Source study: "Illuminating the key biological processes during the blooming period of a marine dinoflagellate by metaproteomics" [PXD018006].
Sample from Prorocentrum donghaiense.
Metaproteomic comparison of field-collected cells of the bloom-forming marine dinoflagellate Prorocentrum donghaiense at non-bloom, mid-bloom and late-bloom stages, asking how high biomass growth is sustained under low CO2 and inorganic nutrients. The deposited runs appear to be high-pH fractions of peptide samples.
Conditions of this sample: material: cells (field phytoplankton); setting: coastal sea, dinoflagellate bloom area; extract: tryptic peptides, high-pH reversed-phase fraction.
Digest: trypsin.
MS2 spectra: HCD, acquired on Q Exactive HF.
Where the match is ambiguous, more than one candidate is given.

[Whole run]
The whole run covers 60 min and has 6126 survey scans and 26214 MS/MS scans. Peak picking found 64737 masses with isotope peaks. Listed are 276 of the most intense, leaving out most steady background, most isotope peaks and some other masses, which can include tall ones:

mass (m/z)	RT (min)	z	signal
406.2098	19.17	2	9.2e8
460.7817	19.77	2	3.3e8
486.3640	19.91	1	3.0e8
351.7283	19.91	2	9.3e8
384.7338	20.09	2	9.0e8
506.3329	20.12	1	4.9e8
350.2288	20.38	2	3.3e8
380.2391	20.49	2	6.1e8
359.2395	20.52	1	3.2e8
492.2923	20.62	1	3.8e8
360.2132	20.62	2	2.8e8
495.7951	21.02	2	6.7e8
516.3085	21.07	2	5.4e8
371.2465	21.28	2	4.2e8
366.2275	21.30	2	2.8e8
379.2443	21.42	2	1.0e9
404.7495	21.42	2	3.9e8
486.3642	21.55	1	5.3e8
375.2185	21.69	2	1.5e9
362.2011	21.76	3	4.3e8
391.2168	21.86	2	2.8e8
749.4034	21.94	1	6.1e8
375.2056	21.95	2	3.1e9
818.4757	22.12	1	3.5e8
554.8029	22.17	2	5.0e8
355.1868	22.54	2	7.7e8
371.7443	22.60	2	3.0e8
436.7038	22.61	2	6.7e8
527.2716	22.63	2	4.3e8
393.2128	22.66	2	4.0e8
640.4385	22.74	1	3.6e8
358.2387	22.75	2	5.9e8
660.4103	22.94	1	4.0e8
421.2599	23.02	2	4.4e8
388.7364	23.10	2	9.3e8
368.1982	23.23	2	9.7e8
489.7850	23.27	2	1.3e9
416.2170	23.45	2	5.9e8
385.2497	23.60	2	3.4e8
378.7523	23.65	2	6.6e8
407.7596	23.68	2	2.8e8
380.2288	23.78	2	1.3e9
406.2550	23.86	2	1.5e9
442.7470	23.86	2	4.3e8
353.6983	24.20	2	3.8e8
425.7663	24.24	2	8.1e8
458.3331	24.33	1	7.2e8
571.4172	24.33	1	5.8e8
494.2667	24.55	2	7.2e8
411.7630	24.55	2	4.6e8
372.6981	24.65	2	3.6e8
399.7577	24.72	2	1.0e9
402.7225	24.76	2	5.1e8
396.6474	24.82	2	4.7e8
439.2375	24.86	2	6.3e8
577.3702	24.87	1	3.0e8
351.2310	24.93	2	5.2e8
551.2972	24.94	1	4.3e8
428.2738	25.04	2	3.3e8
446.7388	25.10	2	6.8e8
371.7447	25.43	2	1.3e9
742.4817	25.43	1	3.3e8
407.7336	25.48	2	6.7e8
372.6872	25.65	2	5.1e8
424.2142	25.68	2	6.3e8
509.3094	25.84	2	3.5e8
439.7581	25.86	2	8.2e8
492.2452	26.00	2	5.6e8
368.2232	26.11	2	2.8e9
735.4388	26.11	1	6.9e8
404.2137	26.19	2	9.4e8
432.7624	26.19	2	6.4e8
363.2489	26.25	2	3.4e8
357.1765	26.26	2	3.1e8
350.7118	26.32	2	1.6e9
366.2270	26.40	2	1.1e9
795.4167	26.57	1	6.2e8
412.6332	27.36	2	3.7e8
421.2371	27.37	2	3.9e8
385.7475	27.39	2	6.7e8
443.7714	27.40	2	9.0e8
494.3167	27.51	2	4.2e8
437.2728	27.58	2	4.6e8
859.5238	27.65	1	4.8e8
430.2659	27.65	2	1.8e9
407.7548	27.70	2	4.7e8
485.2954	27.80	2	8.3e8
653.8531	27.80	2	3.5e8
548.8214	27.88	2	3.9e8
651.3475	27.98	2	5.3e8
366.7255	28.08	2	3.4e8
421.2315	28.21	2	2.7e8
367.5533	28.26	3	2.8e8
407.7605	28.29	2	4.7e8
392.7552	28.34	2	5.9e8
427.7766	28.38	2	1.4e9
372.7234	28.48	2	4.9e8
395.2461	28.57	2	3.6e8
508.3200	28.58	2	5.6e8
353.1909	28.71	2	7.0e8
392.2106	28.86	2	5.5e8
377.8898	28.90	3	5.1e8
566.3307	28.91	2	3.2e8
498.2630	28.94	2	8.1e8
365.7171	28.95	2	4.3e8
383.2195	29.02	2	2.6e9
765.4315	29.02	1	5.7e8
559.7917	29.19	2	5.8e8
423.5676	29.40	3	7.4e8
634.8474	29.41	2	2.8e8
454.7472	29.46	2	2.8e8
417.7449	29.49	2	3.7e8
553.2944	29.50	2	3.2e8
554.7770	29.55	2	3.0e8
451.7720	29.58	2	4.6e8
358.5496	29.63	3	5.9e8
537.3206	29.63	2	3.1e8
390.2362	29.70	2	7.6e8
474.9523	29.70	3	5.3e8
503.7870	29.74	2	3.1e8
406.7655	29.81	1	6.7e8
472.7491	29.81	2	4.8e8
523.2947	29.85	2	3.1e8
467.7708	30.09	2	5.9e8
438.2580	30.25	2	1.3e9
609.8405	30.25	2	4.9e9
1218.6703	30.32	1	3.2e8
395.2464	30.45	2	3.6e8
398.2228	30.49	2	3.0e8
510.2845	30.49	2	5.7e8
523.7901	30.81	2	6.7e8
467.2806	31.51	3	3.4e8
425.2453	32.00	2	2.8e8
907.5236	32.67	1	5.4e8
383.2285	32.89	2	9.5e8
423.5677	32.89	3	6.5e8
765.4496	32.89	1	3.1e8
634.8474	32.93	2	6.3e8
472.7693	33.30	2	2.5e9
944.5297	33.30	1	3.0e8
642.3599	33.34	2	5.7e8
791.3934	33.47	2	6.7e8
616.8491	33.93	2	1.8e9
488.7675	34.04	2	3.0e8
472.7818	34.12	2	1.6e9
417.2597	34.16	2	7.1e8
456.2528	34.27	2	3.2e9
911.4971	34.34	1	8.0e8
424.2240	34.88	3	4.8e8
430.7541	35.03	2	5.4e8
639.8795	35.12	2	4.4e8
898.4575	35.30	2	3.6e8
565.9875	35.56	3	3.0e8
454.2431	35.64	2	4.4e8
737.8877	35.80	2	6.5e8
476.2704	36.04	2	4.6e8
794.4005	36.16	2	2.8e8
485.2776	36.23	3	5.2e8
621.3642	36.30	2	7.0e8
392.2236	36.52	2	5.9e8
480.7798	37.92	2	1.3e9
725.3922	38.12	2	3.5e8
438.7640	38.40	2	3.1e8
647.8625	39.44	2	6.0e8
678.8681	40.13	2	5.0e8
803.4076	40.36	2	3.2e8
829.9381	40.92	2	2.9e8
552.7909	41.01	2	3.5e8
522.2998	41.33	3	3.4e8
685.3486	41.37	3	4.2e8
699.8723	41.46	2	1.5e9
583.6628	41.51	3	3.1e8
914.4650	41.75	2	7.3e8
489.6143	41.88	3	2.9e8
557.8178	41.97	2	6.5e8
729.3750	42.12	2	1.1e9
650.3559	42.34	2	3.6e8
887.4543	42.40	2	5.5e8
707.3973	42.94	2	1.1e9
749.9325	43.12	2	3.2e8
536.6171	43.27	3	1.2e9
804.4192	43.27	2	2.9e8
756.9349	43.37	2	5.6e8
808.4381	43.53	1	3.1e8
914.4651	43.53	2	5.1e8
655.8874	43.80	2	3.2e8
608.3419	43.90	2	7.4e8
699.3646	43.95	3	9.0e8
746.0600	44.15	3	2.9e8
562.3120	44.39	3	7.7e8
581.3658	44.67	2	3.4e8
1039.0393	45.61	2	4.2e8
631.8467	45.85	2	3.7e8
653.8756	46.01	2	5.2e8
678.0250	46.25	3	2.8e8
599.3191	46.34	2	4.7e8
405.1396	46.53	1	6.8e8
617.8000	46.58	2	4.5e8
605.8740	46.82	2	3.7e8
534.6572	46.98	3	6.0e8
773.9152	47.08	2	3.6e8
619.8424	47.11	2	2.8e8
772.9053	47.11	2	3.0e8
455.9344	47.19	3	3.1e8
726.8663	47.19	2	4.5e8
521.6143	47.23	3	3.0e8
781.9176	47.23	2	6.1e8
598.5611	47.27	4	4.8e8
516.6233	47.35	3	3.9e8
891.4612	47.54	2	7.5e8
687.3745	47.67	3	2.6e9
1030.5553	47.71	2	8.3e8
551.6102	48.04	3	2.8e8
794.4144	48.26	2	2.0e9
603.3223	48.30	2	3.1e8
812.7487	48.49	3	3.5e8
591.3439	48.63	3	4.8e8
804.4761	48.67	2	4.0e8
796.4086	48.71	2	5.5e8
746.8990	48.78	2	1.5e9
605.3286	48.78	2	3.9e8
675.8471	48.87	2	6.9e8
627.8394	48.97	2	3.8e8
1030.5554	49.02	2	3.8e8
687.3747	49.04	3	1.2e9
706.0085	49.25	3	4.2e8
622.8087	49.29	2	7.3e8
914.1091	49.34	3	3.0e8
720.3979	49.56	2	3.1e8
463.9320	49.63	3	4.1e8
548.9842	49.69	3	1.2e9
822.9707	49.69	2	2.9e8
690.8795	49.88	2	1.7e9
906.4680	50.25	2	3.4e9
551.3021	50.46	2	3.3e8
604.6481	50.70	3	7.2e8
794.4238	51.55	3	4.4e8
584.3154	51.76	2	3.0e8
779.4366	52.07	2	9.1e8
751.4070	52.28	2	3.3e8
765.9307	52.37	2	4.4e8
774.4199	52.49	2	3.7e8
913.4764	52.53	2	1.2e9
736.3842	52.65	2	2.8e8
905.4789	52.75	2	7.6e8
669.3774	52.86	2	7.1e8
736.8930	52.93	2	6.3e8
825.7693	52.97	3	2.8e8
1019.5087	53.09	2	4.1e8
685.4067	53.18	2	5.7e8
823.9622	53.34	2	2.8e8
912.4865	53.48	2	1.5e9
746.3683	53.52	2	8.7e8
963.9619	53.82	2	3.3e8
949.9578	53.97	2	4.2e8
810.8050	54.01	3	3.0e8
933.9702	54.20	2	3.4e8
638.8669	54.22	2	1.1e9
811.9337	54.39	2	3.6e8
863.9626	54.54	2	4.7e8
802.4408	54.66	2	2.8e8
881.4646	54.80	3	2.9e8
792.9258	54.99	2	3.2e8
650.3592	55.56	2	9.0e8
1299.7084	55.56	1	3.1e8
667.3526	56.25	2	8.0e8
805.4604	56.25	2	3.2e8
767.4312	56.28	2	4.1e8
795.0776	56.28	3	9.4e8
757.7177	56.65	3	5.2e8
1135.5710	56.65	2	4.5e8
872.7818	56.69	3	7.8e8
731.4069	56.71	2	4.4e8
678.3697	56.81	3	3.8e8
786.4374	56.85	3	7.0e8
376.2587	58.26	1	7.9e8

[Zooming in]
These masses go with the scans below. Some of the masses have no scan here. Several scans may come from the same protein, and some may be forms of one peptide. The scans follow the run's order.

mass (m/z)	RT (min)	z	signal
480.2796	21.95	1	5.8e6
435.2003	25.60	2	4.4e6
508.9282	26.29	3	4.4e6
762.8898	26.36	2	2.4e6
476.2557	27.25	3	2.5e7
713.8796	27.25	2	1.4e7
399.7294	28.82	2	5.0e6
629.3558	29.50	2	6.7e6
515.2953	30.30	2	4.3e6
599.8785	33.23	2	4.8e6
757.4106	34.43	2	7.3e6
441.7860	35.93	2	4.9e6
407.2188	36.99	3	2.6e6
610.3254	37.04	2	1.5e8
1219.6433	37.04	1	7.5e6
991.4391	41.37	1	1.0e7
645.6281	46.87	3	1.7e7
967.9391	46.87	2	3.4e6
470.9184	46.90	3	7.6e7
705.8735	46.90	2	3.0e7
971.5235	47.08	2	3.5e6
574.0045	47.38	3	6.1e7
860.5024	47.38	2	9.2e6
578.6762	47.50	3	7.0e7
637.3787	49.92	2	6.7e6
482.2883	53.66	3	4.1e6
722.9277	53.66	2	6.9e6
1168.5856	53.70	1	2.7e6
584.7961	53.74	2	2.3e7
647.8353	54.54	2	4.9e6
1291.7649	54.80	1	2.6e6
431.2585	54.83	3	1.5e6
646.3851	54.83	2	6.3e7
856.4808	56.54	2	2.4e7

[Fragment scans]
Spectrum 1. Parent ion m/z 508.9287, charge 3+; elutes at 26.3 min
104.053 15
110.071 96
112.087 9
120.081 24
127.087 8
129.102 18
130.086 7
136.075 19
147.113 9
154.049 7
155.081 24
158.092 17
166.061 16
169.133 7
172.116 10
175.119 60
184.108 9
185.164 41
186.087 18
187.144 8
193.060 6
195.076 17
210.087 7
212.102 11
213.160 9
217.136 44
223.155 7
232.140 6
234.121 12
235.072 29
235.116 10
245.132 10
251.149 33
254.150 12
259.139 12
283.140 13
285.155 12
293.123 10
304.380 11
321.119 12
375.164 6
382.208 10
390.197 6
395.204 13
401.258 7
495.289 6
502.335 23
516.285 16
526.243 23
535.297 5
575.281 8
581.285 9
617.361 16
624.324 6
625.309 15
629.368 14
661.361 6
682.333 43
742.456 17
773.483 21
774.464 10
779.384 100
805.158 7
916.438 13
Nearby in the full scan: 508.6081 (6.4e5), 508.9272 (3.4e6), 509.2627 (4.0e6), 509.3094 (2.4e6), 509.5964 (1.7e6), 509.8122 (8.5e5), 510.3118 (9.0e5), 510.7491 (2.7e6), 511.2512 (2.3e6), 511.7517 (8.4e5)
Top candidate: NPGQVIHPGVMYGR (confidence 0.99)
Annotated peaks: y1 at 175.119 | y2 at 232.140 | y3 at 395.204 | y4 at 526.243 | y5 at 625.309 | y6 at 682.333 | y7 at 779.384 | y7^2 at 390.197 | y8 at 916.438 | b2 at 212.102 | y1-NH3 at 158.092 | b2-NH3 at 195.076 | a2 at 184.108 | internal-PG-CO at 127.087 | internal-PG at 155.081 | internal-VI-CO at 185.164 | internal-GQ at 186.087 | internal-VI at 213.160 | internal-IH-CO at 223.155 | internal-HP at 235.116 | internal-IH at 251.149 | internal-PGV at 254.150 | internal-PGQ at 283.140 | internal-GQV at 285.155 | internal-PGQV at 382.208 | internal-PGQVI at 495.289 | imm. M at 104.053 | imm. H at 110.071 | imm. R-NH3 at 112.087 | imm. Y at 136.075

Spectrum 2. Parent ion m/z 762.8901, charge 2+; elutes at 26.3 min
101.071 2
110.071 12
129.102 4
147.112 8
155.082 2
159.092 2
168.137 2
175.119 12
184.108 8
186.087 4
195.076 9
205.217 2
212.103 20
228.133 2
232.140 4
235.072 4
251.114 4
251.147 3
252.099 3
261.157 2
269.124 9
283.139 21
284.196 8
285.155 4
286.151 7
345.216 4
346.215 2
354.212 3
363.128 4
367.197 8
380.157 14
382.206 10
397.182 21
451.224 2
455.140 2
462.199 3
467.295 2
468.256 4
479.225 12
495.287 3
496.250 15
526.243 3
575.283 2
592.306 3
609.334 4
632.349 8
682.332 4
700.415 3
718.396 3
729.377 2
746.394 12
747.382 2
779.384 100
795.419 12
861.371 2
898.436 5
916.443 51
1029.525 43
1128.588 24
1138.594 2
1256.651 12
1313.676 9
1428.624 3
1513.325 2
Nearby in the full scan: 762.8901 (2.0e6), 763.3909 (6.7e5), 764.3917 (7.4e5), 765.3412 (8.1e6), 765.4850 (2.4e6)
Same neutral mass as scan 1, at another charge and at about the same time. Shared peaks include scan 1's b2, y1, y2, y4, y6, y7 and y8.
Top candidate: NPGQVIHPGVMYGR (confidence 0.99)
Annotated peaks: y1 at 175.119 | y2 at 232.140 | y4 at 526.243 | y6 at 682.332 | y7 at 779.384 | y8 at 916.443 | y9 at 1029.525 | y10 at 1128.588 | y11 at 1256.651 | y12 at 1313.676 | b2 at 212.103 | b3 at 269.124 | b4 at 397.182 | b5 at 496.250 | b6 at 609.334 | b7 at 746.394 | b2-NH3 at 195.076 | b3-H2O at 251.114 | b3-NH3 at 252.099 | b4-NH3 at 380.157 | b5-NH3 at 479.225 | b6-NH3 at 592.306 | a2 at 184.108 | a5 at 468.256 | a7 at 718.396 | internal-PG at 155.082 | internal-GQ at 186.087 | internal-QV at 228.133 | internal-IH at 251.147 | internal-PGQ at 283.139 | internal-GQV at 285.155 | internal-PGQV at 382.206 | internal-PGQVI at 495.287 | internal-PGQVIH at 632.349 | imm. Q at 101.071 | imm. H at 110.071

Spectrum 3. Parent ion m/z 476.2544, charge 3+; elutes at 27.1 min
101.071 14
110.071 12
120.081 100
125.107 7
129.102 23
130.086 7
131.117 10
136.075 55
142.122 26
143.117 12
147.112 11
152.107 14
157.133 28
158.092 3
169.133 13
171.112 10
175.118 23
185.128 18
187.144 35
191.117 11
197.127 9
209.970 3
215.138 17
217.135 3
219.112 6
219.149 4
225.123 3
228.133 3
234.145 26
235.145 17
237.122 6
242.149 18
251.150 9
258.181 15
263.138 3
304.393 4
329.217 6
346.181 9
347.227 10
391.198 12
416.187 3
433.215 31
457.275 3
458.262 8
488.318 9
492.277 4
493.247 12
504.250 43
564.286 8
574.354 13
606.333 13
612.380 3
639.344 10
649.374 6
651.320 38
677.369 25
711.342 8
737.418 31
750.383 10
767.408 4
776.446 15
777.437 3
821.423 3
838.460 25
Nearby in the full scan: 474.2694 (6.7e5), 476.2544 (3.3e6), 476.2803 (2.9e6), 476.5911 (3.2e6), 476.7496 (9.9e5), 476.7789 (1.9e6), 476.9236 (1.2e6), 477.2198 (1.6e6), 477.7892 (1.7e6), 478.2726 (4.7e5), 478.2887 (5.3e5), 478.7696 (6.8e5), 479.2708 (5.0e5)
Top candidate: IHGQGIAVFASGNR (confidence 0.99)
Annotated peaks: y1 at 175.118 | y3 at 346.181 | y4 at 433.215 | y5 at 504.250 | y6 at 651.320 | y7 at 750.383 | y8 at 821.423 | b2 at 251.150 | b5 at 493.247 | b6 at 606.333 | b7 at 677.369 | b8 at 776.446 | y1-NH3 at 158.092 | y4-NH3 at 416.187 | a7 at 649.374 | internal-GIA at 242.149 | imm. Q at 101.071 | imm. H at 110.071 | imm. F at 120.081

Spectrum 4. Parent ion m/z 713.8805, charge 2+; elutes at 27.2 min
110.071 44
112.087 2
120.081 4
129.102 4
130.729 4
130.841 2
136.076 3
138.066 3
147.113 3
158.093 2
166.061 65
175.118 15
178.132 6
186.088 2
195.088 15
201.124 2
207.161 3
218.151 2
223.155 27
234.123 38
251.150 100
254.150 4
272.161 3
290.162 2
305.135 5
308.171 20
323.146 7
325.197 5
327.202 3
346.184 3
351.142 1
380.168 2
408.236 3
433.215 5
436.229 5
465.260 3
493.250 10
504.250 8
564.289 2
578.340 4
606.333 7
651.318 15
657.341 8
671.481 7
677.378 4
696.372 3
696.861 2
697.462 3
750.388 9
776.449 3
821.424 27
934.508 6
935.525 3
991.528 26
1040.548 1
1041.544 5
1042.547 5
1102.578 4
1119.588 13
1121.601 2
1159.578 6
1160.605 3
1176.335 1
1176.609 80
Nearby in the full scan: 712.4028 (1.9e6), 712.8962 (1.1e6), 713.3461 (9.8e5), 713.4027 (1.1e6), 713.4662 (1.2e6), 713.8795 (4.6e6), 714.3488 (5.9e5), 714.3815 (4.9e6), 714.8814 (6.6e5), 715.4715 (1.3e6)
Same neutral mass as scan 3, at another charge and at about the same time. The peaks in common include that scan's b7, y1, y3, y4, y5, y6, y7 and y8.
Top candidate: IHGQGIAVFASGNR (confidence 0.99)
Annotated peaks: y1 at 175.118 | y3 at 346.184 | y4 at 433.215 | y5 at 504.250 | y6 at 651.318 | y7 at 750.388 | y8 at 821.424 | y9 at 934.508 | y10 at 991.528 | y11 at 1119.588 | y12 at 1176.609 | y13^2 at 657.341 | b2 at 251.150 | b3 at 308.171 | b4 at 436.229 | b5 at 493.250 | b6 at 606.333 | b7 at 677.378 | y1-NH3 at 158.093 | y12-NH3 at 1159.578 | b3-H2O at 290.162 | a2 at 223.155 | a4 at 408.236 | a6 at 578.340 | internal-GQ at 186.088 | internal-HG at 195.088 | internal-HGQ at 323.146 | internal-HGQG at 380.168 | imm. H at 110.071 | imm. R-NH3 at 112.087 | imm. F at 120.081

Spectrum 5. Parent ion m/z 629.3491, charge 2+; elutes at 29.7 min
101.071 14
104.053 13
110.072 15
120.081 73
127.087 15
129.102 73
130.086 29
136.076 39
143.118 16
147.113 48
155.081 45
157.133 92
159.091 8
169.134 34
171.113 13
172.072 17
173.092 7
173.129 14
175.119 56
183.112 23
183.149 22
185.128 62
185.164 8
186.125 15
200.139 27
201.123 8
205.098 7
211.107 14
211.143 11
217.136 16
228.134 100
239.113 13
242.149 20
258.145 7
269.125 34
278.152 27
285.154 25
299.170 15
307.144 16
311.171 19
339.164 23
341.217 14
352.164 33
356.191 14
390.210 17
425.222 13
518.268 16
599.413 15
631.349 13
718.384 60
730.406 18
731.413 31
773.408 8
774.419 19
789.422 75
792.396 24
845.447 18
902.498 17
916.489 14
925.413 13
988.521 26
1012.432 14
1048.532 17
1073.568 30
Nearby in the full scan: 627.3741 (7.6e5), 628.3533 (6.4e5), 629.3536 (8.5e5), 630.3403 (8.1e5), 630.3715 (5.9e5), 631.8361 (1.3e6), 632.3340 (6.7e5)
Top candidate: ALGNLASLQSQR (confidence 0.99)
Annotated peaks: y1 at 175.119 | y3 at 390.210 | y4 at 518.268 | y5 at 631.349 | y6 at 718.384 | y7 at 789.422 | y8 at 902.498 | y10 at 1073.568 | b2 at 185.128 | b3 at 242.149 | b4 at 356.191 | b4-NH3 at 339.164 | a2 at 157.133 | internal-LGN at 285.154 | internal-NLA at 299.170 | imm. Q at 101.071

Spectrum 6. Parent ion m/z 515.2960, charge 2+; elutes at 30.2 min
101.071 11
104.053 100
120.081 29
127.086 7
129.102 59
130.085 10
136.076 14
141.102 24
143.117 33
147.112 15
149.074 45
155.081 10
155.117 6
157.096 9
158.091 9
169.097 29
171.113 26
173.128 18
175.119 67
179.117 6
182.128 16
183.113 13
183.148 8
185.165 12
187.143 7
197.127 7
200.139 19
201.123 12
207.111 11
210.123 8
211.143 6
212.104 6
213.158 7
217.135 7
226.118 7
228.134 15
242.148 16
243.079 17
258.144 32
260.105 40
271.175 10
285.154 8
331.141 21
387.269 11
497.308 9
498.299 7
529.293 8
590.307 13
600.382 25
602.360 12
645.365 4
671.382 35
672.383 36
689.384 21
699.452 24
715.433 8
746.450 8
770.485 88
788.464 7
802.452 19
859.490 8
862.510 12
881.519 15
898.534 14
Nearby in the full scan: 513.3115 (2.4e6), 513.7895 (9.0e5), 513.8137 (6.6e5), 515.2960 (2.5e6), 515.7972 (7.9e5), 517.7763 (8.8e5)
Top candidate: MQAVNVLVR (confidence 0.95)
Annotated peaks: y1 at 175.119 | y3 at 387.269 | y5 at 600.382 | y6 at 699.452 | y7 at 770.485 | y8 at 898.534 | b2 at 260.105 | b3 at 331.141 | y1-NH3 at 158.091 | y8-NH3 at 881.519 | b2-NH3 at 243.079 | internal-AVN at 285.154 | imm. Q at 101.071 | imm. M at 104.053

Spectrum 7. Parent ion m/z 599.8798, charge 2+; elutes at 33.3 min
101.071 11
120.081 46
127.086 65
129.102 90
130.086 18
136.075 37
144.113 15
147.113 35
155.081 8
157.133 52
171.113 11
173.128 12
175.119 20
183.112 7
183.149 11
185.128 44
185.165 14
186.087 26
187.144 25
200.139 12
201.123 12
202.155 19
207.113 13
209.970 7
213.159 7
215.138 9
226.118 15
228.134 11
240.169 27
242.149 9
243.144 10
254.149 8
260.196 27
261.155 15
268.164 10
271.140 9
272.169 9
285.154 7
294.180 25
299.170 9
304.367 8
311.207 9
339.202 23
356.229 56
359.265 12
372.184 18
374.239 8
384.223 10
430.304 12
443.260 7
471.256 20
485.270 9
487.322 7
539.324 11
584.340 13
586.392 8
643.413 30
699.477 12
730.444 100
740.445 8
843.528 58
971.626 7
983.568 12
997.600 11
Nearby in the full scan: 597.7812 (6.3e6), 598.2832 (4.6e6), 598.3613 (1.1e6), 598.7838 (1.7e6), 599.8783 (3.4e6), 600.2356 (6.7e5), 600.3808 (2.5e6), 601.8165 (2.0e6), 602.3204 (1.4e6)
Top candidate: LAK[Carbamyl]LSGGVAVIK (confidence 0.75) or [Carbamyl]-LAKLSGGVAVIK (confidence 0.15)
Too few site-determining ions to place the modification firmly.
Annotated peaks, taking the likeliest candidate: y1 at 147.113 | y2 at 260.196 | y3 at 359.265 | y4 at 430.304 | y6 at 586.392 | y7 at 643.413 | y8 at 730.444 | y9 at 843.528 | b2 at 185.128 | b3 at 356.229 | y1-H2O at 129.102 | y1-NH3 at 130.086 | y10-NH3 at 997.600 | b3-NH3 at 339.202 | a2 at 157.133 | internal-GVA at 228.134 | internal-GGVA at 285.154 | internal-AK[Carbamyl]LS at 443.260

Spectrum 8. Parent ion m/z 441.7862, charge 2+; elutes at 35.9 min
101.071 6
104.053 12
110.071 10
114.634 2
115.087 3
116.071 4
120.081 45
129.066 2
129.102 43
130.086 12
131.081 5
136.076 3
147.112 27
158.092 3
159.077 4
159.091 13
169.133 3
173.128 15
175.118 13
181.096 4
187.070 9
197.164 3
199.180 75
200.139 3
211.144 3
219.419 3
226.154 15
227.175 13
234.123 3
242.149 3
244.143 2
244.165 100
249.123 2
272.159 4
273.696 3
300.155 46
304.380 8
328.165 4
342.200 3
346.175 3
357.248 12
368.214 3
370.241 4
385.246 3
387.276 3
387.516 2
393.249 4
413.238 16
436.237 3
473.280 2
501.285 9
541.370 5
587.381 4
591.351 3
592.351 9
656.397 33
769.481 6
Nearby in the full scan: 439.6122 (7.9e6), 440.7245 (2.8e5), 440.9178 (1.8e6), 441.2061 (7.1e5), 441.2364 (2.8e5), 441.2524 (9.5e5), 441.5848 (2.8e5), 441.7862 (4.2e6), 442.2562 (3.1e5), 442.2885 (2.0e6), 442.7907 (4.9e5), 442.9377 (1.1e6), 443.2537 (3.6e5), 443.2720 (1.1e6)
Top candidate: ILDALLPK (confidence 0.99)
Annotated peaks: y1 at 147.112 | y2 at 244.165 | y3 at 357.248 | y5 at 541.370 | y6 at 656.397 | y7 at 769.481 | y7^2 at 385.246 | b2 at 227.175 | b3 at 342.200 | b4 at 413.238 | y1-H2O at 129.102 | y1-NH3 at 130.086 | y2-H2O at 226.154 | a2 at 199.180 | internal-DA-CO at 159.077 | internal-DA at 187.070 | internal-LP at 211.144 | internal-LDA at 300.155

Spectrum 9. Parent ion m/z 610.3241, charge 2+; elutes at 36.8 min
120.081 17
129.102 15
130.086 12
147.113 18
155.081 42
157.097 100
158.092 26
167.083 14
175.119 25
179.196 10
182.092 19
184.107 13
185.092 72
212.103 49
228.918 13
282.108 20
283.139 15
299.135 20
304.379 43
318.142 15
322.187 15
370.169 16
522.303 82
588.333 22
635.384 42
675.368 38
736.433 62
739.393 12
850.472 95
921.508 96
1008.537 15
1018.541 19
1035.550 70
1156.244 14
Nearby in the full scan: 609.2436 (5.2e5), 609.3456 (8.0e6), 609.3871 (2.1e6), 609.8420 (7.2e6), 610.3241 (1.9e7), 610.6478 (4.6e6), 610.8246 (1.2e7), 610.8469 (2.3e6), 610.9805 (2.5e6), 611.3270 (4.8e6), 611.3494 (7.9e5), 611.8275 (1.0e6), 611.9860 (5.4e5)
Top candidate: SPNANTISLFR (confidence 0.99)
Annotated peaks: y1 at 175.119 | y2 at 322.187 | y4 at 522.303 | y5 at 635.384 | y6 at 736.433 | y7 at 850.472 | y8 at 921.508 | y9 at 1035.550 | b2 at 185.092 | b3 at 299.135 | b4 at 370.169 | y1-NH3 at 158.092 | y9-NH3 at 1018.541 | b2-H2O at 167.083 | b3-NH3 at 282.108 | a2 at 157.097 | internal-PN-CO at 184.107 | internal-PN at 212.103 | internal-PNA at 283.139 | imm. F at 120.081

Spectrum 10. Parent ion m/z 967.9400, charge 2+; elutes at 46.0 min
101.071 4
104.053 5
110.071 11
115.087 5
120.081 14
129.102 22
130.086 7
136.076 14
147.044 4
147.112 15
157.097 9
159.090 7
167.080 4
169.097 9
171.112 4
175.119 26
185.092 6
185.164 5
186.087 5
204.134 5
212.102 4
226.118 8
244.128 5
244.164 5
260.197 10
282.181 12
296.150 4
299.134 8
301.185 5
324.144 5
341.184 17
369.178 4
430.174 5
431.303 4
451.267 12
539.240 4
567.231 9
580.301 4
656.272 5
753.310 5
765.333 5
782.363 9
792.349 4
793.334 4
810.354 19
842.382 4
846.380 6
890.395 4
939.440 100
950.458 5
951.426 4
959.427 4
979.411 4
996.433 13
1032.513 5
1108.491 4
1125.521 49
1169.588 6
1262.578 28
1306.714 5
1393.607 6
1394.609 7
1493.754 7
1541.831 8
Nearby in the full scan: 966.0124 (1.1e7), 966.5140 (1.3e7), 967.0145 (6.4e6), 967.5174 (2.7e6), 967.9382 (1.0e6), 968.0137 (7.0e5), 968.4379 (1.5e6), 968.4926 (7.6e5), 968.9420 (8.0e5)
Top candidate: VGSPSNMHWPMMEYLR (confidence 0.99)
Annotated peaks: y1 at 175.119 | y3 at 451.267 | y4 at 580.301 | y6 at 842.382 | y7 at 939.440 | y8 at 1125.521 | y9 at 1262.578 | y10 at 1393.607 | y13^2 at 846.380 | b2 at 157.097 | b3 at 244.128 | b4 at 341.184 | b8 at 810.354 | b9 at 996.433 | y8-NH3 at 1108.491 | b3-H2O at 226.118 | b7-NH3 at 656.272 | b8-H2O at 792.349 | b8-NH3 at 793.334 | b9-NH3 at 979.411 | a2 at 129.102 | a8 at 782.363 | parent-NH3^2 at 959.427 | internal-SP-H2O at 167.080 | internal-SP at 185.092 | internal-HW-CO at 296.150 | internal-PSN at 299.134 | internal-HW at 324.144 | internal-PSNM at 430.174 | internal-PSNMH at 567.231 | internal-PSNMHW at 753.310 | internal-PMMEYL at 765.333 | imm. M at 104.053 | imm. H at 110.071 | imm. Y at 136.076 | imm. W at 159.090 | y10 13C at 1394.609

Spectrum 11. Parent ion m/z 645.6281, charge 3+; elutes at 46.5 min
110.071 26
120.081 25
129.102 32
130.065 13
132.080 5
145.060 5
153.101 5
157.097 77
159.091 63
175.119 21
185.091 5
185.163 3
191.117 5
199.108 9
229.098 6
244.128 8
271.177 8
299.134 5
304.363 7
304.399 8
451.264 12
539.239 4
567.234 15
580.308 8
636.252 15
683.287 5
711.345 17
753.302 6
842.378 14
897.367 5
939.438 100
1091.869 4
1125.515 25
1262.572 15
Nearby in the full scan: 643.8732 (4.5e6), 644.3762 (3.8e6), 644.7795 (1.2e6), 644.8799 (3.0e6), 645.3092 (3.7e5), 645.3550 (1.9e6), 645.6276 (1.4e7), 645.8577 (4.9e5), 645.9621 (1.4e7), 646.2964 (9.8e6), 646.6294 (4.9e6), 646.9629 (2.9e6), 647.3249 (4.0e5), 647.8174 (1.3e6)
Same neutral mass as scan 10, in a different charge state. The peaks in common include scan 10's b3, y1, y3, y4, y6, y7, y8 and y9.
Top candidate: VGSPSNMHWPMMEYLR (confidence 0.99)
Annotated peaks: y1 at 175.119 | y3 at 451.264 | y4 at 580.308 | y5 at 711.345 | y6 at 842.378 | y7 at 939.438 | y8 at 1125.515 | y9 at 1262.572 | b2 at 157.097 | b3 at 244.128 | y2-NH3 at 271.177 | a2 at 129.102 | internal-GS at 145.060 | internal-SP at 185.091 | internal-PM at 229.098 | internal-PSN at 299.134 | internal-PSNMH at 567.234 | imm. H at 110.071 | imm. W at 159.091

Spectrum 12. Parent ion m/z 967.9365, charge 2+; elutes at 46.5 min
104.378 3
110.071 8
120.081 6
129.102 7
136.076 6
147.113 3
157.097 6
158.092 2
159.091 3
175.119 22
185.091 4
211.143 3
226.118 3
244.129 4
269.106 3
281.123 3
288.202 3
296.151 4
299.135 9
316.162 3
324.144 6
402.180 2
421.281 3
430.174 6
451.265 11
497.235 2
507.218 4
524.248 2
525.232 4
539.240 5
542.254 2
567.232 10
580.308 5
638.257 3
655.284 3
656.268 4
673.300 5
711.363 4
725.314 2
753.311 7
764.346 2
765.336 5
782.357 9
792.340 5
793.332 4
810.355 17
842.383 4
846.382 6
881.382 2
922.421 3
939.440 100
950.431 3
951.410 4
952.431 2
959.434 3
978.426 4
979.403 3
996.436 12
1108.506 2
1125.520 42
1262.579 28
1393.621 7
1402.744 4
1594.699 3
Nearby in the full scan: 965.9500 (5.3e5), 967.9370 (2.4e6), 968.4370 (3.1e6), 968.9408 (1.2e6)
The same neutral mass as scan 11, in a different charge state and at about the same time. The peaks in common include that scan's b3, y1, y3, y4, y6, y7, y8 and y9.
Top candidate: VGSPSNMHWPMMEYLR (confidence 0.99)
Annotated peaks: y1 at 175.119 | y2 at 288.202 | y3 at 451.265 | y4 at 580.308 | y6 at 842.383 | y7 at 939.440 | y8 at 1125.520 | y9 at 1262.579 | y10 at 1393.621 | y12 at 1594.699 | y13^2 at 846.382 | b2 at 157.097 | b3 at 244.129 | b6 at 542.254 | b7 at 673.300 | b8 at 810.355 | b9 at 996.436 | y1-NH3 at 158.092 | y7-NH3 at 922.421 | y8-NH3 at 1108.506 | y14-NH3^2 at 881.382 | b3-H2O at 226.118 | b6-H2O at 524.248 | b6-NH3 at 525.232 | b7-H2O at 655.284 | b7-NH3 at 656.268 | b8-H2O at 792.340 | b8-NH3 at 793.332 | b9-H2O at 978.426 | b9-NH3 at 979.403 | a2 at 129.102 | a8 at 782.357 | parent-NH3^2 at 959.434 | internal-SP at 185.091 | internal-MH at 269.106 | internal-PSN-H2O at 281.123 | internal-HW-CO at 296.151 | internal-PSN at 299.135 | internal-HW at 324.144 | internal-PSNM at 430.174 | internal-PSNMH at 567.232 | internal-PSNMHW at 753.311 | imm. H at 110.071 | imm. Y at 136.076 | imm. W at 159.091

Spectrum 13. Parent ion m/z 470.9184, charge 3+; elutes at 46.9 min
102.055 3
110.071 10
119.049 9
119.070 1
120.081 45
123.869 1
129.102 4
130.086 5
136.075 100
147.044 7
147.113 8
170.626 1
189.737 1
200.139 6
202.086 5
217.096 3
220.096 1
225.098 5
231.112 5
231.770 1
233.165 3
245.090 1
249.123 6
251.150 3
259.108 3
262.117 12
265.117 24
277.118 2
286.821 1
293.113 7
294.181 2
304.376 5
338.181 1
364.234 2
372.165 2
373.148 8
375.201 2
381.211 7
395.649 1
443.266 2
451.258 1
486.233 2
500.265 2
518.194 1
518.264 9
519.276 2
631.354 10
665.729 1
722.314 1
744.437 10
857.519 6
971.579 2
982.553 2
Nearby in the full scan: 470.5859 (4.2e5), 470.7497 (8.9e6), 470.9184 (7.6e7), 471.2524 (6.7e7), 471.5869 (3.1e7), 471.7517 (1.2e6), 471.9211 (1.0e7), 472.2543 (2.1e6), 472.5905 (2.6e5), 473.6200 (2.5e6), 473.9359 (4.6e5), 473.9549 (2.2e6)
Top candidate: YEFNLLLHSFK (confidence 0.99)
Annotated peaks: y1 at 147.113 | y2 at 294.181 | y3 at 381.211 | y4 at 518.264 | y5 at 631.354 | y6 at 744.437 | y7 at 857.519 | y8 at 971.579 | b2 at 293.113 | y1-H2O at 129.102 | y1-NH3 at 130.086 | y4-H2O at 500.265 | a2 at 265.117 | internal-HS at 225.098 | internal-EF-CO at 249.123 | internal-LH at 251.150 | internal-EF-H2O at 259.108 | internal-FN at 262.117 | internal-EF at 277.118 | internal-LHS at 338.181 | internal-LLH at 364.234 | internal-HSF at 372.165 | internal-FNL at 375.201 | imm. E at 102.055 | imm. H at 110.071 | imm. F at 120.081 | imm. Y at 136.075

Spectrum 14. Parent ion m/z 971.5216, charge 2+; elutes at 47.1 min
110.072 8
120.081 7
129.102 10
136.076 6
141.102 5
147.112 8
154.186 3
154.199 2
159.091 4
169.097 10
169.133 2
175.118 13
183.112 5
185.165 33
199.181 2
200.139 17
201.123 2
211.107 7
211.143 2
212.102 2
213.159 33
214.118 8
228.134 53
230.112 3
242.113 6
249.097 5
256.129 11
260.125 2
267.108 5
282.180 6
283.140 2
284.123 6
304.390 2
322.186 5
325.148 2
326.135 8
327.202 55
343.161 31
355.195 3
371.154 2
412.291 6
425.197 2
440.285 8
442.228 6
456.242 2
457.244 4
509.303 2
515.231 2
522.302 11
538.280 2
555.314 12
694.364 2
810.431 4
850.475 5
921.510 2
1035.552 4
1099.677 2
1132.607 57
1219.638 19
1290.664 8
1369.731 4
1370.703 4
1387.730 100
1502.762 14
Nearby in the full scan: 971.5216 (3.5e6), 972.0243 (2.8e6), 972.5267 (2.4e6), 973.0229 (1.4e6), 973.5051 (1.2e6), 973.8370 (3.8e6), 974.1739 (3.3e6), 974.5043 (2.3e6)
Relative to scan 9, this peptide measures about 722.39 Da heavier. Recurring here: that scan's y1, y2, y4, y7, y8 and y9.
Top candidate: LVNLDPASPNANTISLFR (confidence 0.99)
Annotated peaks: y1 at 175.118 | y2 at 322.186 | y4 at 522.302 | y7 at 850.475 | y8 at 921.510 | y9 at 1035.552 | y10 at 1132.607 | y11 at 1219.638 | y12 at 1290.664 | y13 at 1387.730 | y13^2 at 694.364 | y14 at 1502.762 | b2 at 213.159 | b3 at 327.202 | b4 at 440.285 | b5 at 555.314 | b8 at 810.431 | y13-NH3 at 1370.703 | b5-NH3 at 538.280 | a2 at 185.165 | a4 at 412.291 | internal-PA-CO at 141.102 | internal-PA at 169.097 | internal-IS-H2O at 183.112 | internal-NL-CO at 200.139 | internal-IS at 201.123 | internal-PN at 212.102 | internal-VN at 214.118 | internal-NL at 228.134 | internal-PAS at 256.129 | internal-PNA at 283.140 | internal-DPA at 284.123 | internal-NLD at 343.161 | internal-DPAS at 371.154 | internal-VNLD at 442.228 | imm. F at 120.081

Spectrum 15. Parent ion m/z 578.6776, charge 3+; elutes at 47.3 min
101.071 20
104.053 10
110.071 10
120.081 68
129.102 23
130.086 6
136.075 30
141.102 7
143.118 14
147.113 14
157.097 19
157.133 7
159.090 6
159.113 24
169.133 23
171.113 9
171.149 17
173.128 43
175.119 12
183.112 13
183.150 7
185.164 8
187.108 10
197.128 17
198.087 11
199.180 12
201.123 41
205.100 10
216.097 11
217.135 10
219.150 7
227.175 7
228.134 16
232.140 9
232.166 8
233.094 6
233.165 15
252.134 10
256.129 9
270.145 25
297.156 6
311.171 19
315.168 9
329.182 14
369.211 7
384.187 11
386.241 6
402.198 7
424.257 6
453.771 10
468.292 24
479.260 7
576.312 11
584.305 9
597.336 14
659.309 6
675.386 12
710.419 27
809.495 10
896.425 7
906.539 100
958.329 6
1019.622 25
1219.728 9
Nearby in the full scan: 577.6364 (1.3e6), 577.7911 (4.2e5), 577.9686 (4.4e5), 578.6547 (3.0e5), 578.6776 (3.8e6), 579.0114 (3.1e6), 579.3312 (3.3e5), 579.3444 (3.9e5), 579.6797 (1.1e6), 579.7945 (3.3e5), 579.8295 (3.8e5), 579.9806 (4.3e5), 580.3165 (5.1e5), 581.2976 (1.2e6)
Top candidate: no confident match

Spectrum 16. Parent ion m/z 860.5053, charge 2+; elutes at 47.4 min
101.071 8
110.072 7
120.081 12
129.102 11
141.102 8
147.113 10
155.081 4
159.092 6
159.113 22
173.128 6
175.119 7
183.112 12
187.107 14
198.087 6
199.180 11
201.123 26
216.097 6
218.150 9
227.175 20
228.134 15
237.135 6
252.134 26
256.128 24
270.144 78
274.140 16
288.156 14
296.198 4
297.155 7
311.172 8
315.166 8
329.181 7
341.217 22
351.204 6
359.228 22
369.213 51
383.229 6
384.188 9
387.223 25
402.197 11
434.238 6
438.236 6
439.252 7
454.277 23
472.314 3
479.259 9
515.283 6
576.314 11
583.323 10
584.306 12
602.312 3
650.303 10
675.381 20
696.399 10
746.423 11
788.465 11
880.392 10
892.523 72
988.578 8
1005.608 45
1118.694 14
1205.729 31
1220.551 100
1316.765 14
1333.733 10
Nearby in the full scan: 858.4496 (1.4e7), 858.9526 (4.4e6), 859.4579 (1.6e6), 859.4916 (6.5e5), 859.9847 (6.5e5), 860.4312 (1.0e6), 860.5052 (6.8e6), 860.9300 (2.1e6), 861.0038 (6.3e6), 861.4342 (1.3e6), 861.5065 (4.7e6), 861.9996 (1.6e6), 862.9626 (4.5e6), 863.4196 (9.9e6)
Top candidate: ISSVQSILPVLEHVAK (confidence 0.99)
Annotated peaks: y1 at 147.113 | y2 at 218.150 | y4 at 454.277 | y5 at 583.323 | y6 at 696.399 | y8 at 892.523 | y9 at 1005.608 | y10 at 1118.694 | y11 at 1205.729 | b2 at 201.123 | b3 at 288.156 | b4 at 387.223 | b5 at 515.283 | b6 at 602.312 | y1-H2O at 129.102 | y9-NH3 at 988.578 | y12-NH3 at 1316.765 | b2-H2O at 183.112 | b3-H2O at 270.144 | b4-H2O at 369.213 | b6-H2O at 584.306 | a2 at 173.128 | a4 at 359.228 | internal-SV-CO at 159.113 | internal-SV at 187.107 | internal-QS-H2O at 198.087 | internal-IL-CO at 199.180 | internal-QS at 216.097 | internal-IL at 227.175 | internal-VQ at 228.134 | internal-HV at 237.135 | internal-SSV-H2O at 256.128 | internal-SSV at 274.140 | internal-SVQ-H2O at 297.155 | internal-QSI-H2O at 311.172 | internal-SVQ at 315.166 | internal-QSI at 329.181 | internal-SSVQ at 402.197 | internal-PVLE at 439.252 | internal-VLEH at 479.259 | internal-PVLEH at 576.314 | internal-PVLEHV at 675.381 | imm. Q at 101.071 | imm. H at 110.072

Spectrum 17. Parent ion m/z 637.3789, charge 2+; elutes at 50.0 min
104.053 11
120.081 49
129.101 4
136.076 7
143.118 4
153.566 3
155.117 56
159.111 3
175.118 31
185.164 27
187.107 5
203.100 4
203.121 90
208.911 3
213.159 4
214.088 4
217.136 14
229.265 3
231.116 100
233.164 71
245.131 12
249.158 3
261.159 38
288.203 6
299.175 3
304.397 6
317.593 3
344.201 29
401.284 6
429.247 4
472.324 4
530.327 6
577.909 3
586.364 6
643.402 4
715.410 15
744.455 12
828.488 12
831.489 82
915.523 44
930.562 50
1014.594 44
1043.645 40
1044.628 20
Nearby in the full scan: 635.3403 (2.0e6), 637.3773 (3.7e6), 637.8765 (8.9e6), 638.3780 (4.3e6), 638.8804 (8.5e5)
Top candidate: VMLVSTLELIR (confidence 0.99)
Annotated peaks: y1 at 175.118 | y2 at 288.203 | y3 at 401.284 | y4 at 530.327 | y5 at 643.402 | y6 at 744.455 | y7 at 831.489 | y8 at 930.562 | y9 at 1043.645 | b2 at 231.116 | b3 at 344.201 | a2 at 203.121 | internal-VS-CO at 159.111 | internal-LV-CO at 185.164 | internal-VS at 187.107 | internal-LV at 213.159 | internal-ML-CO at 217.136 | internal-ML at 245.131 | imm. M at 104.053

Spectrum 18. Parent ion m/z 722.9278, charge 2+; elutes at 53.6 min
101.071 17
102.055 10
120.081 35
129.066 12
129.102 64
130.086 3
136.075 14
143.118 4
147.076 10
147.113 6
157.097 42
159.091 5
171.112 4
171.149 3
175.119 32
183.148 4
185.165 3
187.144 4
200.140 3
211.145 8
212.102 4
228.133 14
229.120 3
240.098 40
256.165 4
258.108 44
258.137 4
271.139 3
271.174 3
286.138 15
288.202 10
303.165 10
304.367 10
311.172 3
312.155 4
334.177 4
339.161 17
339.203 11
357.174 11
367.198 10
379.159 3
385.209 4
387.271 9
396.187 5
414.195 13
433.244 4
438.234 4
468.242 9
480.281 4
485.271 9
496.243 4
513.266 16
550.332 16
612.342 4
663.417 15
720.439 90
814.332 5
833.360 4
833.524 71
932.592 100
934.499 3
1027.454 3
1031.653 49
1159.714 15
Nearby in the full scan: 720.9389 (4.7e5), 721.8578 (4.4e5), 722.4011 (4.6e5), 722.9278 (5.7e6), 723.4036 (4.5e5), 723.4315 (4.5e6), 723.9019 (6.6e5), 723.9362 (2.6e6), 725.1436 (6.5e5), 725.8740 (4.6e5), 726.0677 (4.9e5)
Top candidate: GVEQVVLGLYVIR (confidence 0.99)
Annotated peaks: y1 at 175.119 | y2 at 288.202 | y3 at 387.271 | y4 at 550.332 | y5 at 663.417 | y6 at 720.439 | y7 at 833.524 | y8 at 932.592 | y9 at 1031.653 | y10 at 1159.714 | b2 at 157.097 | b3 at 286.138 | b4 at 414.195 | b5 at 513.266 | y2-NH3 at 271.174 | b4-H2O at 396.187 | b5-NH3 at 496.243 | a2 at 129.102 | a5 at 485.271 | internal-LG-CO at 143.118 | internal-LG at 171.112 | internal-QV-CO at 200.140 | internal-QV at 228.133 | internal-VE at 229.120 | internal-EQ-H2O at 240.098 | internal-EQ at 258.108 | internal-GLY at 334.177 | internal-VEQ at 357.174 | internal-GLYV at 433.244 | imm. Q at 101.071 | imm. E at 102.055 | imm. Y at 136.075

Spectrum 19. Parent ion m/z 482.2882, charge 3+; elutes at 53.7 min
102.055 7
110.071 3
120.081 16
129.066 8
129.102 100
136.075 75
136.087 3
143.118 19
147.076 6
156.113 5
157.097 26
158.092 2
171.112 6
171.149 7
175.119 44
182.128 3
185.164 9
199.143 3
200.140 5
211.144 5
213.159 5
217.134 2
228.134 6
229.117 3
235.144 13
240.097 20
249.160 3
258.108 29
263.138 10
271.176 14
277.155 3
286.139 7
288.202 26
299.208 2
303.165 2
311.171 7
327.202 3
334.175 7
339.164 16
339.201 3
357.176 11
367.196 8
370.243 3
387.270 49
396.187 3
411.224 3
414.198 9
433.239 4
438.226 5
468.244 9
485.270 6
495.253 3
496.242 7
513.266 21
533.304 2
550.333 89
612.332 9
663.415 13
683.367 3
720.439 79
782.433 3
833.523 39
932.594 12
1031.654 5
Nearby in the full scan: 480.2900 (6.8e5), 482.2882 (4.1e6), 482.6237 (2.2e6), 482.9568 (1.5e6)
The same neutral mass as scan 18, in a different charge state and at about the same time. Recurring here: scan 18's y2, y3, y4, y5, y6, y7, y8 and y9.
Top candidate: GVEQVVLGLYVIR (confidence 0.99)
Annotated peaks: y1 at 175.119 | y2 at 288.202 | y3 at 387.270 | y4 at 550.333 | y5 at 663.415 | y6 at 720.439 | y7 at 833.523 | y8 at 932.594 | y9 at 1031.654 | b2 at 157.097 | b3 at 286.139 | b4 at 414.198 | b5 at 513.266 | b6 at 612.332 | b8 at 782.433 | y1-NH3 at 158.092 | y2-NH3 at 271.176 | y3-NH3 at 370.243 | y4-NH3 at 533.304 | b4-H2O at 396.187 | b5-H2O at 495.253 | b5-NH3 at 496.242 | a2 at 129.102 | a5 at 485.270 | internal-LG-CO at 143.118 | internal-LG at 171.112 | internal-VV-CO at 171.149 | internal-VL-CO at 185.164 | internal-VV at 199.143 | internal-QV-CO at 200.140 | internal-VL at 213.159 | internal-QV at 228.134 | internal-VE at 229.117 | internal-YV-CO at 235.144 | internal-EQ-H2O at 240.097 | internal-LY-CO at 249.160 | internal-EQ at 258.108 | internal-YV at 263.138 | internal-LY at 277.155 | internal-QVV at 327.202 | internal-GLY at 334.175 | internal-VEQ-H2O at 339.164 | internal-VEQ at 357.176 | imm. E at 102.055 | imm. Y at 136.075

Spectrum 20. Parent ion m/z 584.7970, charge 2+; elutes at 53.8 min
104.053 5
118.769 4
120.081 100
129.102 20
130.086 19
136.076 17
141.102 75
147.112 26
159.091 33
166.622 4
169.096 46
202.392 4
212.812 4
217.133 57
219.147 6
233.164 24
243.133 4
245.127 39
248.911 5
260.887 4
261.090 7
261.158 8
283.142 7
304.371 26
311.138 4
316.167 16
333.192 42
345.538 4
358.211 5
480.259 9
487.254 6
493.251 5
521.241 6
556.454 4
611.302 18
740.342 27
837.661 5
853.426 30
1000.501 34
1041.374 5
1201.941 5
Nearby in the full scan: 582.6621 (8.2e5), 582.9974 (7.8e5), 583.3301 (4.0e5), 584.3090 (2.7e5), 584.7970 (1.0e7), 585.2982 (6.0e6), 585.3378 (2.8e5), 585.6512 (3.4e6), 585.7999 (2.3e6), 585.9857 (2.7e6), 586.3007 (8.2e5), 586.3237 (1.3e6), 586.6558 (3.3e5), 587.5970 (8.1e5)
Top candidate: APFIEMFWK (confidence 0.99)
Annotated peaks: y1 at 147.112 | y2 at 333.192 | y3 at 480.259 | y4 at 611.302 | y5 at 740.342 | y6 at 853.426 | y7 at 1000.501 | b2 at 169.096 | b3 at 316.167 | y1-H2O at 129.102 | y1-NH3 at 130.086 | a2 at 141.102 | internal-PF-CO at 217.133 | internal-FI-CO at 233.164 | internal-IE at 243.133 | internal-PF at 245.127 | internal-EM at 261.090 | internal-FI at 261.158 | internal-PFI at 358.211 | internal-PFIE at 487.254 | internal-FIEM at 521.241 | imm. M at 104.053 | imm. F at 120.081 | imm. W at 159.091

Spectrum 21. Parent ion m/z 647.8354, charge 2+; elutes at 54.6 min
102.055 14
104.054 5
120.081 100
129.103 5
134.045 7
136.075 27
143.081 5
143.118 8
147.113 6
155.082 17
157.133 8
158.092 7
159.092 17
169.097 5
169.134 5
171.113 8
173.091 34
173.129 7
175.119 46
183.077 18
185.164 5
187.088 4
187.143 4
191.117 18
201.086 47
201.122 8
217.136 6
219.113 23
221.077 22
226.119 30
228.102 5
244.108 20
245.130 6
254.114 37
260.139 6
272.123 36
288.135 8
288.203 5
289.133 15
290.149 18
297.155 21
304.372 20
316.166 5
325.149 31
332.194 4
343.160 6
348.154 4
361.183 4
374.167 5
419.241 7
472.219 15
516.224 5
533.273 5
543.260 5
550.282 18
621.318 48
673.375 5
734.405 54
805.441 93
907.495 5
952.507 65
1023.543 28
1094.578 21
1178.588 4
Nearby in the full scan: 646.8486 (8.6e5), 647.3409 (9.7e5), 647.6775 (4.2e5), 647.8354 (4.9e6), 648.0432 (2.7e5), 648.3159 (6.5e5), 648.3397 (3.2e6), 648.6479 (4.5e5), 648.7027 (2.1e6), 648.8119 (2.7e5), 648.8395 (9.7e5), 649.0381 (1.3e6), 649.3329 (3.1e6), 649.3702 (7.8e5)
Top candidate: EAAAFALAMLMR (confidence 0.99)
Annotated peaks: y1 at 175.119 | y3 at 419.241 | y4 at 550.282 | y5 at 621.318 | y6 at 734.405 | y7 at 805.441 | y8 at 952.507 | y9 at 1023.543 | y10 at 1094.578 | b2 at 201.086 | b3 at 272.123 | b4 at 343.160 | y1-NH3 at 158.092 | y2-NH3 at 289.133 | b2-H2O at 183.077 | b3-H2O at 254.114 | b4-H2O at 325.149 | b5-H2O at 472.219 | b6-H2O at 543.260 | a1 at 102.055 | a2 at 173.091 | internal-AA at 143.081 | internal-AF-CO at 191.117 | internal-ML-CO at 217.136 | internal-AF at 219.113 | internal-ML at 245.130 | internal-AAF at 290.149 | internal-LAM at 316.166 | internal-FAL at 332.194 | internal-AAAF at 361.183 | imm. M at 104.054 | imm. F at 120.081

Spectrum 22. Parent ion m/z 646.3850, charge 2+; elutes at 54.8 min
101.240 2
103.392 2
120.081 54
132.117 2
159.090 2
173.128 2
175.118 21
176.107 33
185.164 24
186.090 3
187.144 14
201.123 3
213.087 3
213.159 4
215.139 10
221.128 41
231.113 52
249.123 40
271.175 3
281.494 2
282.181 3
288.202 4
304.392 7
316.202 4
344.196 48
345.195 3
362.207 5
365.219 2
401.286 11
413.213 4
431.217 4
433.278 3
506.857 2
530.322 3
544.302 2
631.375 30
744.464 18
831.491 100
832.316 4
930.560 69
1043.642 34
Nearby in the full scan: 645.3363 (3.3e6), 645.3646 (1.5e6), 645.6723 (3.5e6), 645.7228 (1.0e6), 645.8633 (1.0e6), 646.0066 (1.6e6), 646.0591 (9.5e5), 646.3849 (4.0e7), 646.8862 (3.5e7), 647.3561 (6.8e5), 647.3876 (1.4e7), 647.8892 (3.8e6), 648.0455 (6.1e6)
Top candidate: VM[Oxidation]LVSTLELIR with an M+2 precursor (confidence 0.95)
Annotated peaks: y1 at 175.118 | y2 at 288.202 | y3 at 401.286 | y4 at 530.322 | y6 at 744.464 | y7 at 831.491 | y8 at 930.560 | y9 at 1043.642 | y2-NH3 at 271.175

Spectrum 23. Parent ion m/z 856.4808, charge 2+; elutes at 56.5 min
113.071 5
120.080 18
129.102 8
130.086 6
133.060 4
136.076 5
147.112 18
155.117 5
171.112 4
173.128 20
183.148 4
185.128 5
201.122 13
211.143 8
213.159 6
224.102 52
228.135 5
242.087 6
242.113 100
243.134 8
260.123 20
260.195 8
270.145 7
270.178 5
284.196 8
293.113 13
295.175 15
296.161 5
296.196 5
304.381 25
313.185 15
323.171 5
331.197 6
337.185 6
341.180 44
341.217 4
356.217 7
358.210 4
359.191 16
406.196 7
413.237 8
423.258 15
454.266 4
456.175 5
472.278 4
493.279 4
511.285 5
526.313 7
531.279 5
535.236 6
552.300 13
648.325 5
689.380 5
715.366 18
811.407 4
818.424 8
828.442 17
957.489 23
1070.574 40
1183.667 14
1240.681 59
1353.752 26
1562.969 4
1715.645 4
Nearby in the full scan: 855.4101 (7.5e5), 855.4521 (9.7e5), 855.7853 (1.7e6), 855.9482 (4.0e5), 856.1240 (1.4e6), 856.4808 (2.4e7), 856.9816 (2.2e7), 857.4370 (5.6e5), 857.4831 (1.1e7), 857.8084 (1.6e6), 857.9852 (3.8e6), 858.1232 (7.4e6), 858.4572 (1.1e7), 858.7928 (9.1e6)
Top candidate: ASTVLGIIELYEYLK (confidence 0.99)
Annotated peaks: y1 at 147.112 | y2 at 260.195 | y3 at 423.258 | y4 at 552.300 | y5 at 715.366 | y6 at 828.442 | y7 at 957.489 | y8 at 1070.574 | y9 at 1183.667 | y10 at 1240.681 | y11 at 1353.752 | b3 at 260.123 | b4 at 359.191 | b5 at 472.278 | y1-H2O at 129.102 | y1-NH3 at 130.086 | b3-H2O at 242.113 | b4-H2O at 341.180 | b5-H2O at 454.266 | b6-H2O at 511.285 | a4 at 331.197 | internal-LG at 171.112 | internal-TV-CO at 173.128 | internal-TV at 201.122 | internal-VL at 213.159 | internal-IE at 243.134 | internal-VLG at 270.178 | internal-LGI at 284.196 | internal-YE at 293.113 | internal-IIE at 356.217 | internal-ELY at 406.196 | internal-GIIE at 413.237 | internal-YEY at 456.175 | internal-ELYE at 535.236 | imm. Y at 136.076

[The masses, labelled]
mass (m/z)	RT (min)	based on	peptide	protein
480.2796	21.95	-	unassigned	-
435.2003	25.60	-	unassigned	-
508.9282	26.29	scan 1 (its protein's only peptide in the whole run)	NPGQVIHPGVMYGR	Opine dehydrogenase domain-containing protein (A0ABN9QYK9) (rests on one peptide)
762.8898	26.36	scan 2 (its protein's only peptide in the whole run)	NPGQVIHPGVMYGR	Opine dehydrogenase domain-containing protein (A0ABN9QYK9) (rests on one peptide)
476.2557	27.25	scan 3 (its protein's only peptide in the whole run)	IHGQGIAVFASGNR	MORN repeat-containing protein 5 (A0ABN9RQ63) (rests on one peptide)
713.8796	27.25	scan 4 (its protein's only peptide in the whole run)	IHGQGIAVFASGNR	MORN repeat-containing protein 5 (A0ABN9RQ63) (rests on one peptide)
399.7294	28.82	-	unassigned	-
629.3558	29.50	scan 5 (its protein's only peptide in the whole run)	ALGNLASLQSQR	Uncharacterized protein (A0ABN9VGR0) (rests on one peptide)
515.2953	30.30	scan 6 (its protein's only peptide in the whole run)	MQAVNVLVR	Conserved oligomeric Golgi complex subunit 5 (A0ABN9RQ51) (rests on one peptide)
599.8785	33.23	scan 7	LAK[Carbamyl]LSGGVAVIK (site uncertain)	60 kDa chaperonin (A0ABN9U663)
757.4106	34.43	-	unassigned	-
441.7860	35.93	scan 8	ILDALLPK	TOG domain-containing protein (A0ABN9RYT6)
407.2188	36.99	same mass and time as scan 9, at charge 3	SPNANTISLFR	SPRY domain-containing protein (A0ABN9RC63)
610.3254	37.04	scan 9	SPNANTISLFR	SPRY domain-containing protein (A0ABN9RC63)
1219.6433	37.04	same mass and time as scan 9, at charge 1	SPNANTISLFR	SPRY domain-containing protein (A0ABN9RC63)
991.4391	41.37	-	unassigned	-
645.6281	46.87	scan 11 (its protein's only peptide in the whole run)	VGSPSNMHWPMMEYLR	PseI/NeuA/B-like domain-containing protein (A0ABN9WID4) (rests on one peptide)
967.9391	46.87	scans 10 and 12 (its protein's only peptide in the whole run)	VGSPSNMHWPMMEYLR	PseI/NeuA/B-like domain-containing protein (A0ABN9WID4) (rests on one peptide)
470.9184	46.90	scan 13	YEFNLLLHSFK	SPRY domain-containing protein (A0ABN9RC63)
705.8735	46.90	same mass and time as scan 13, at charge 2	YEFNLLLHSFK	SPRY domain-containing protein (A0ABN9RC63)
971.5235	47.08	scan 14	LVNLDPASPNANTISLFR	SPRY domain-containing protein (A0ABN9RC63)
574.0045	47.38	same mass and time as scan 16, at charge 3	ISSVQSILPVLEHVAK	60 kDa chaperonin (A0ABN9U663)
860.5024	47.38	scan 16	ISSVQSILPVLEHVAK	60 kDa chaperonin (A0ABN9U663)
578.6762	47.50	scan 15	unassigned	-
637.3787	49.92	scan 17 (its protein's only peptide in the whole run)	VMLVSTLELIR	RRM domain-containing protein (A0ABN9QUV2) (rests on one peptide)
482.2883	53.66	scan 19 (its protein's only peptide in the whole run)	GVEQVVLGLYVIR	LSM8 (rests on one peptide)
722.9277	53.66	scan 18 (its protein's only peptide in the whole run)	GVEQVVLGLYVIR	LSM8 (rests on one peptide)
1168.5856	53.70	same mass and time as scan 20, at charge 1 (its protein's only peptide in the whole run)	APFIEMFWK	Cupin type-2 domain-containing protein (A0ABN9V377) (rests on one peptide)
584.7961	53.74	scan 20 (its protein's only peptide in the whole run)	APFIEMFWK	Cupin type-2 domain-containing protein (A0ABN9V377) (rests on one peptide)
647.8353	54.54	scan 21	EAAAFALAMLMR	TOG domain-containing protein (A0ABN9RYT6)
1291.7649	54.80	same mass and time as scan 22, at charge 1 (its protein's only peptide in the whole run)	VM[Oxidation]LVSTLELIR with an M+2 precursor	RRM domain-containing protein (A0ABN9QUV2) (rests on one peptide)
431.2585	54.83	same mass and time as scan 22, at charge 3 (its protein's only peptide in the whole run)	VM[Oxidation]LVSTLELIR with an M+2 precursor	RRM domain-containing protein (A0ABN9QUV2) (rests on one peptide)
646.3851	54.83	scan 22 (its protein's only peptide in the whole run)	VM[Oxidation]LVSTLELIR with an M+2 precursor	RRM domain-containing protein (A0ABN9QUV2) (rests on one peptide)
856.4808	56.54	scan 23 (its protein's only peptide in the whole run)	ASTVLGIIELYEYLK	Cytochrome c oxidase subunit 5B, mitochondrial (A0ABN9T5J3) (rests on one peptide)

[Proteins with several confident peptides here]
- Scans 7 and 16: 2 peptides of 60 kDa chaperonin (PCOR1329_LOCUS44708, A0ABN9U663, Prorocentrum cordatum). These scans cover residues 117-132 and 260-271 of its 452 residues.
- Scans 8 and 21: 2 peptides of TOG domain-containing protein (PCOR1329_LOCUS24802, A0ABN9RYT6, Prorocentrum cordatum). These scans cover residues 1157-1164 and 1176-1187 of its 1382 residues.
- Scans 9, 13 and 14: 3 peptides of SPRY domain-containing protein (PCOR1329_LOCUS17746, A0ABN9RC63, Prorocentrum cordatum). These scans cover residues 209-226 and 681-691 of its 871 residues.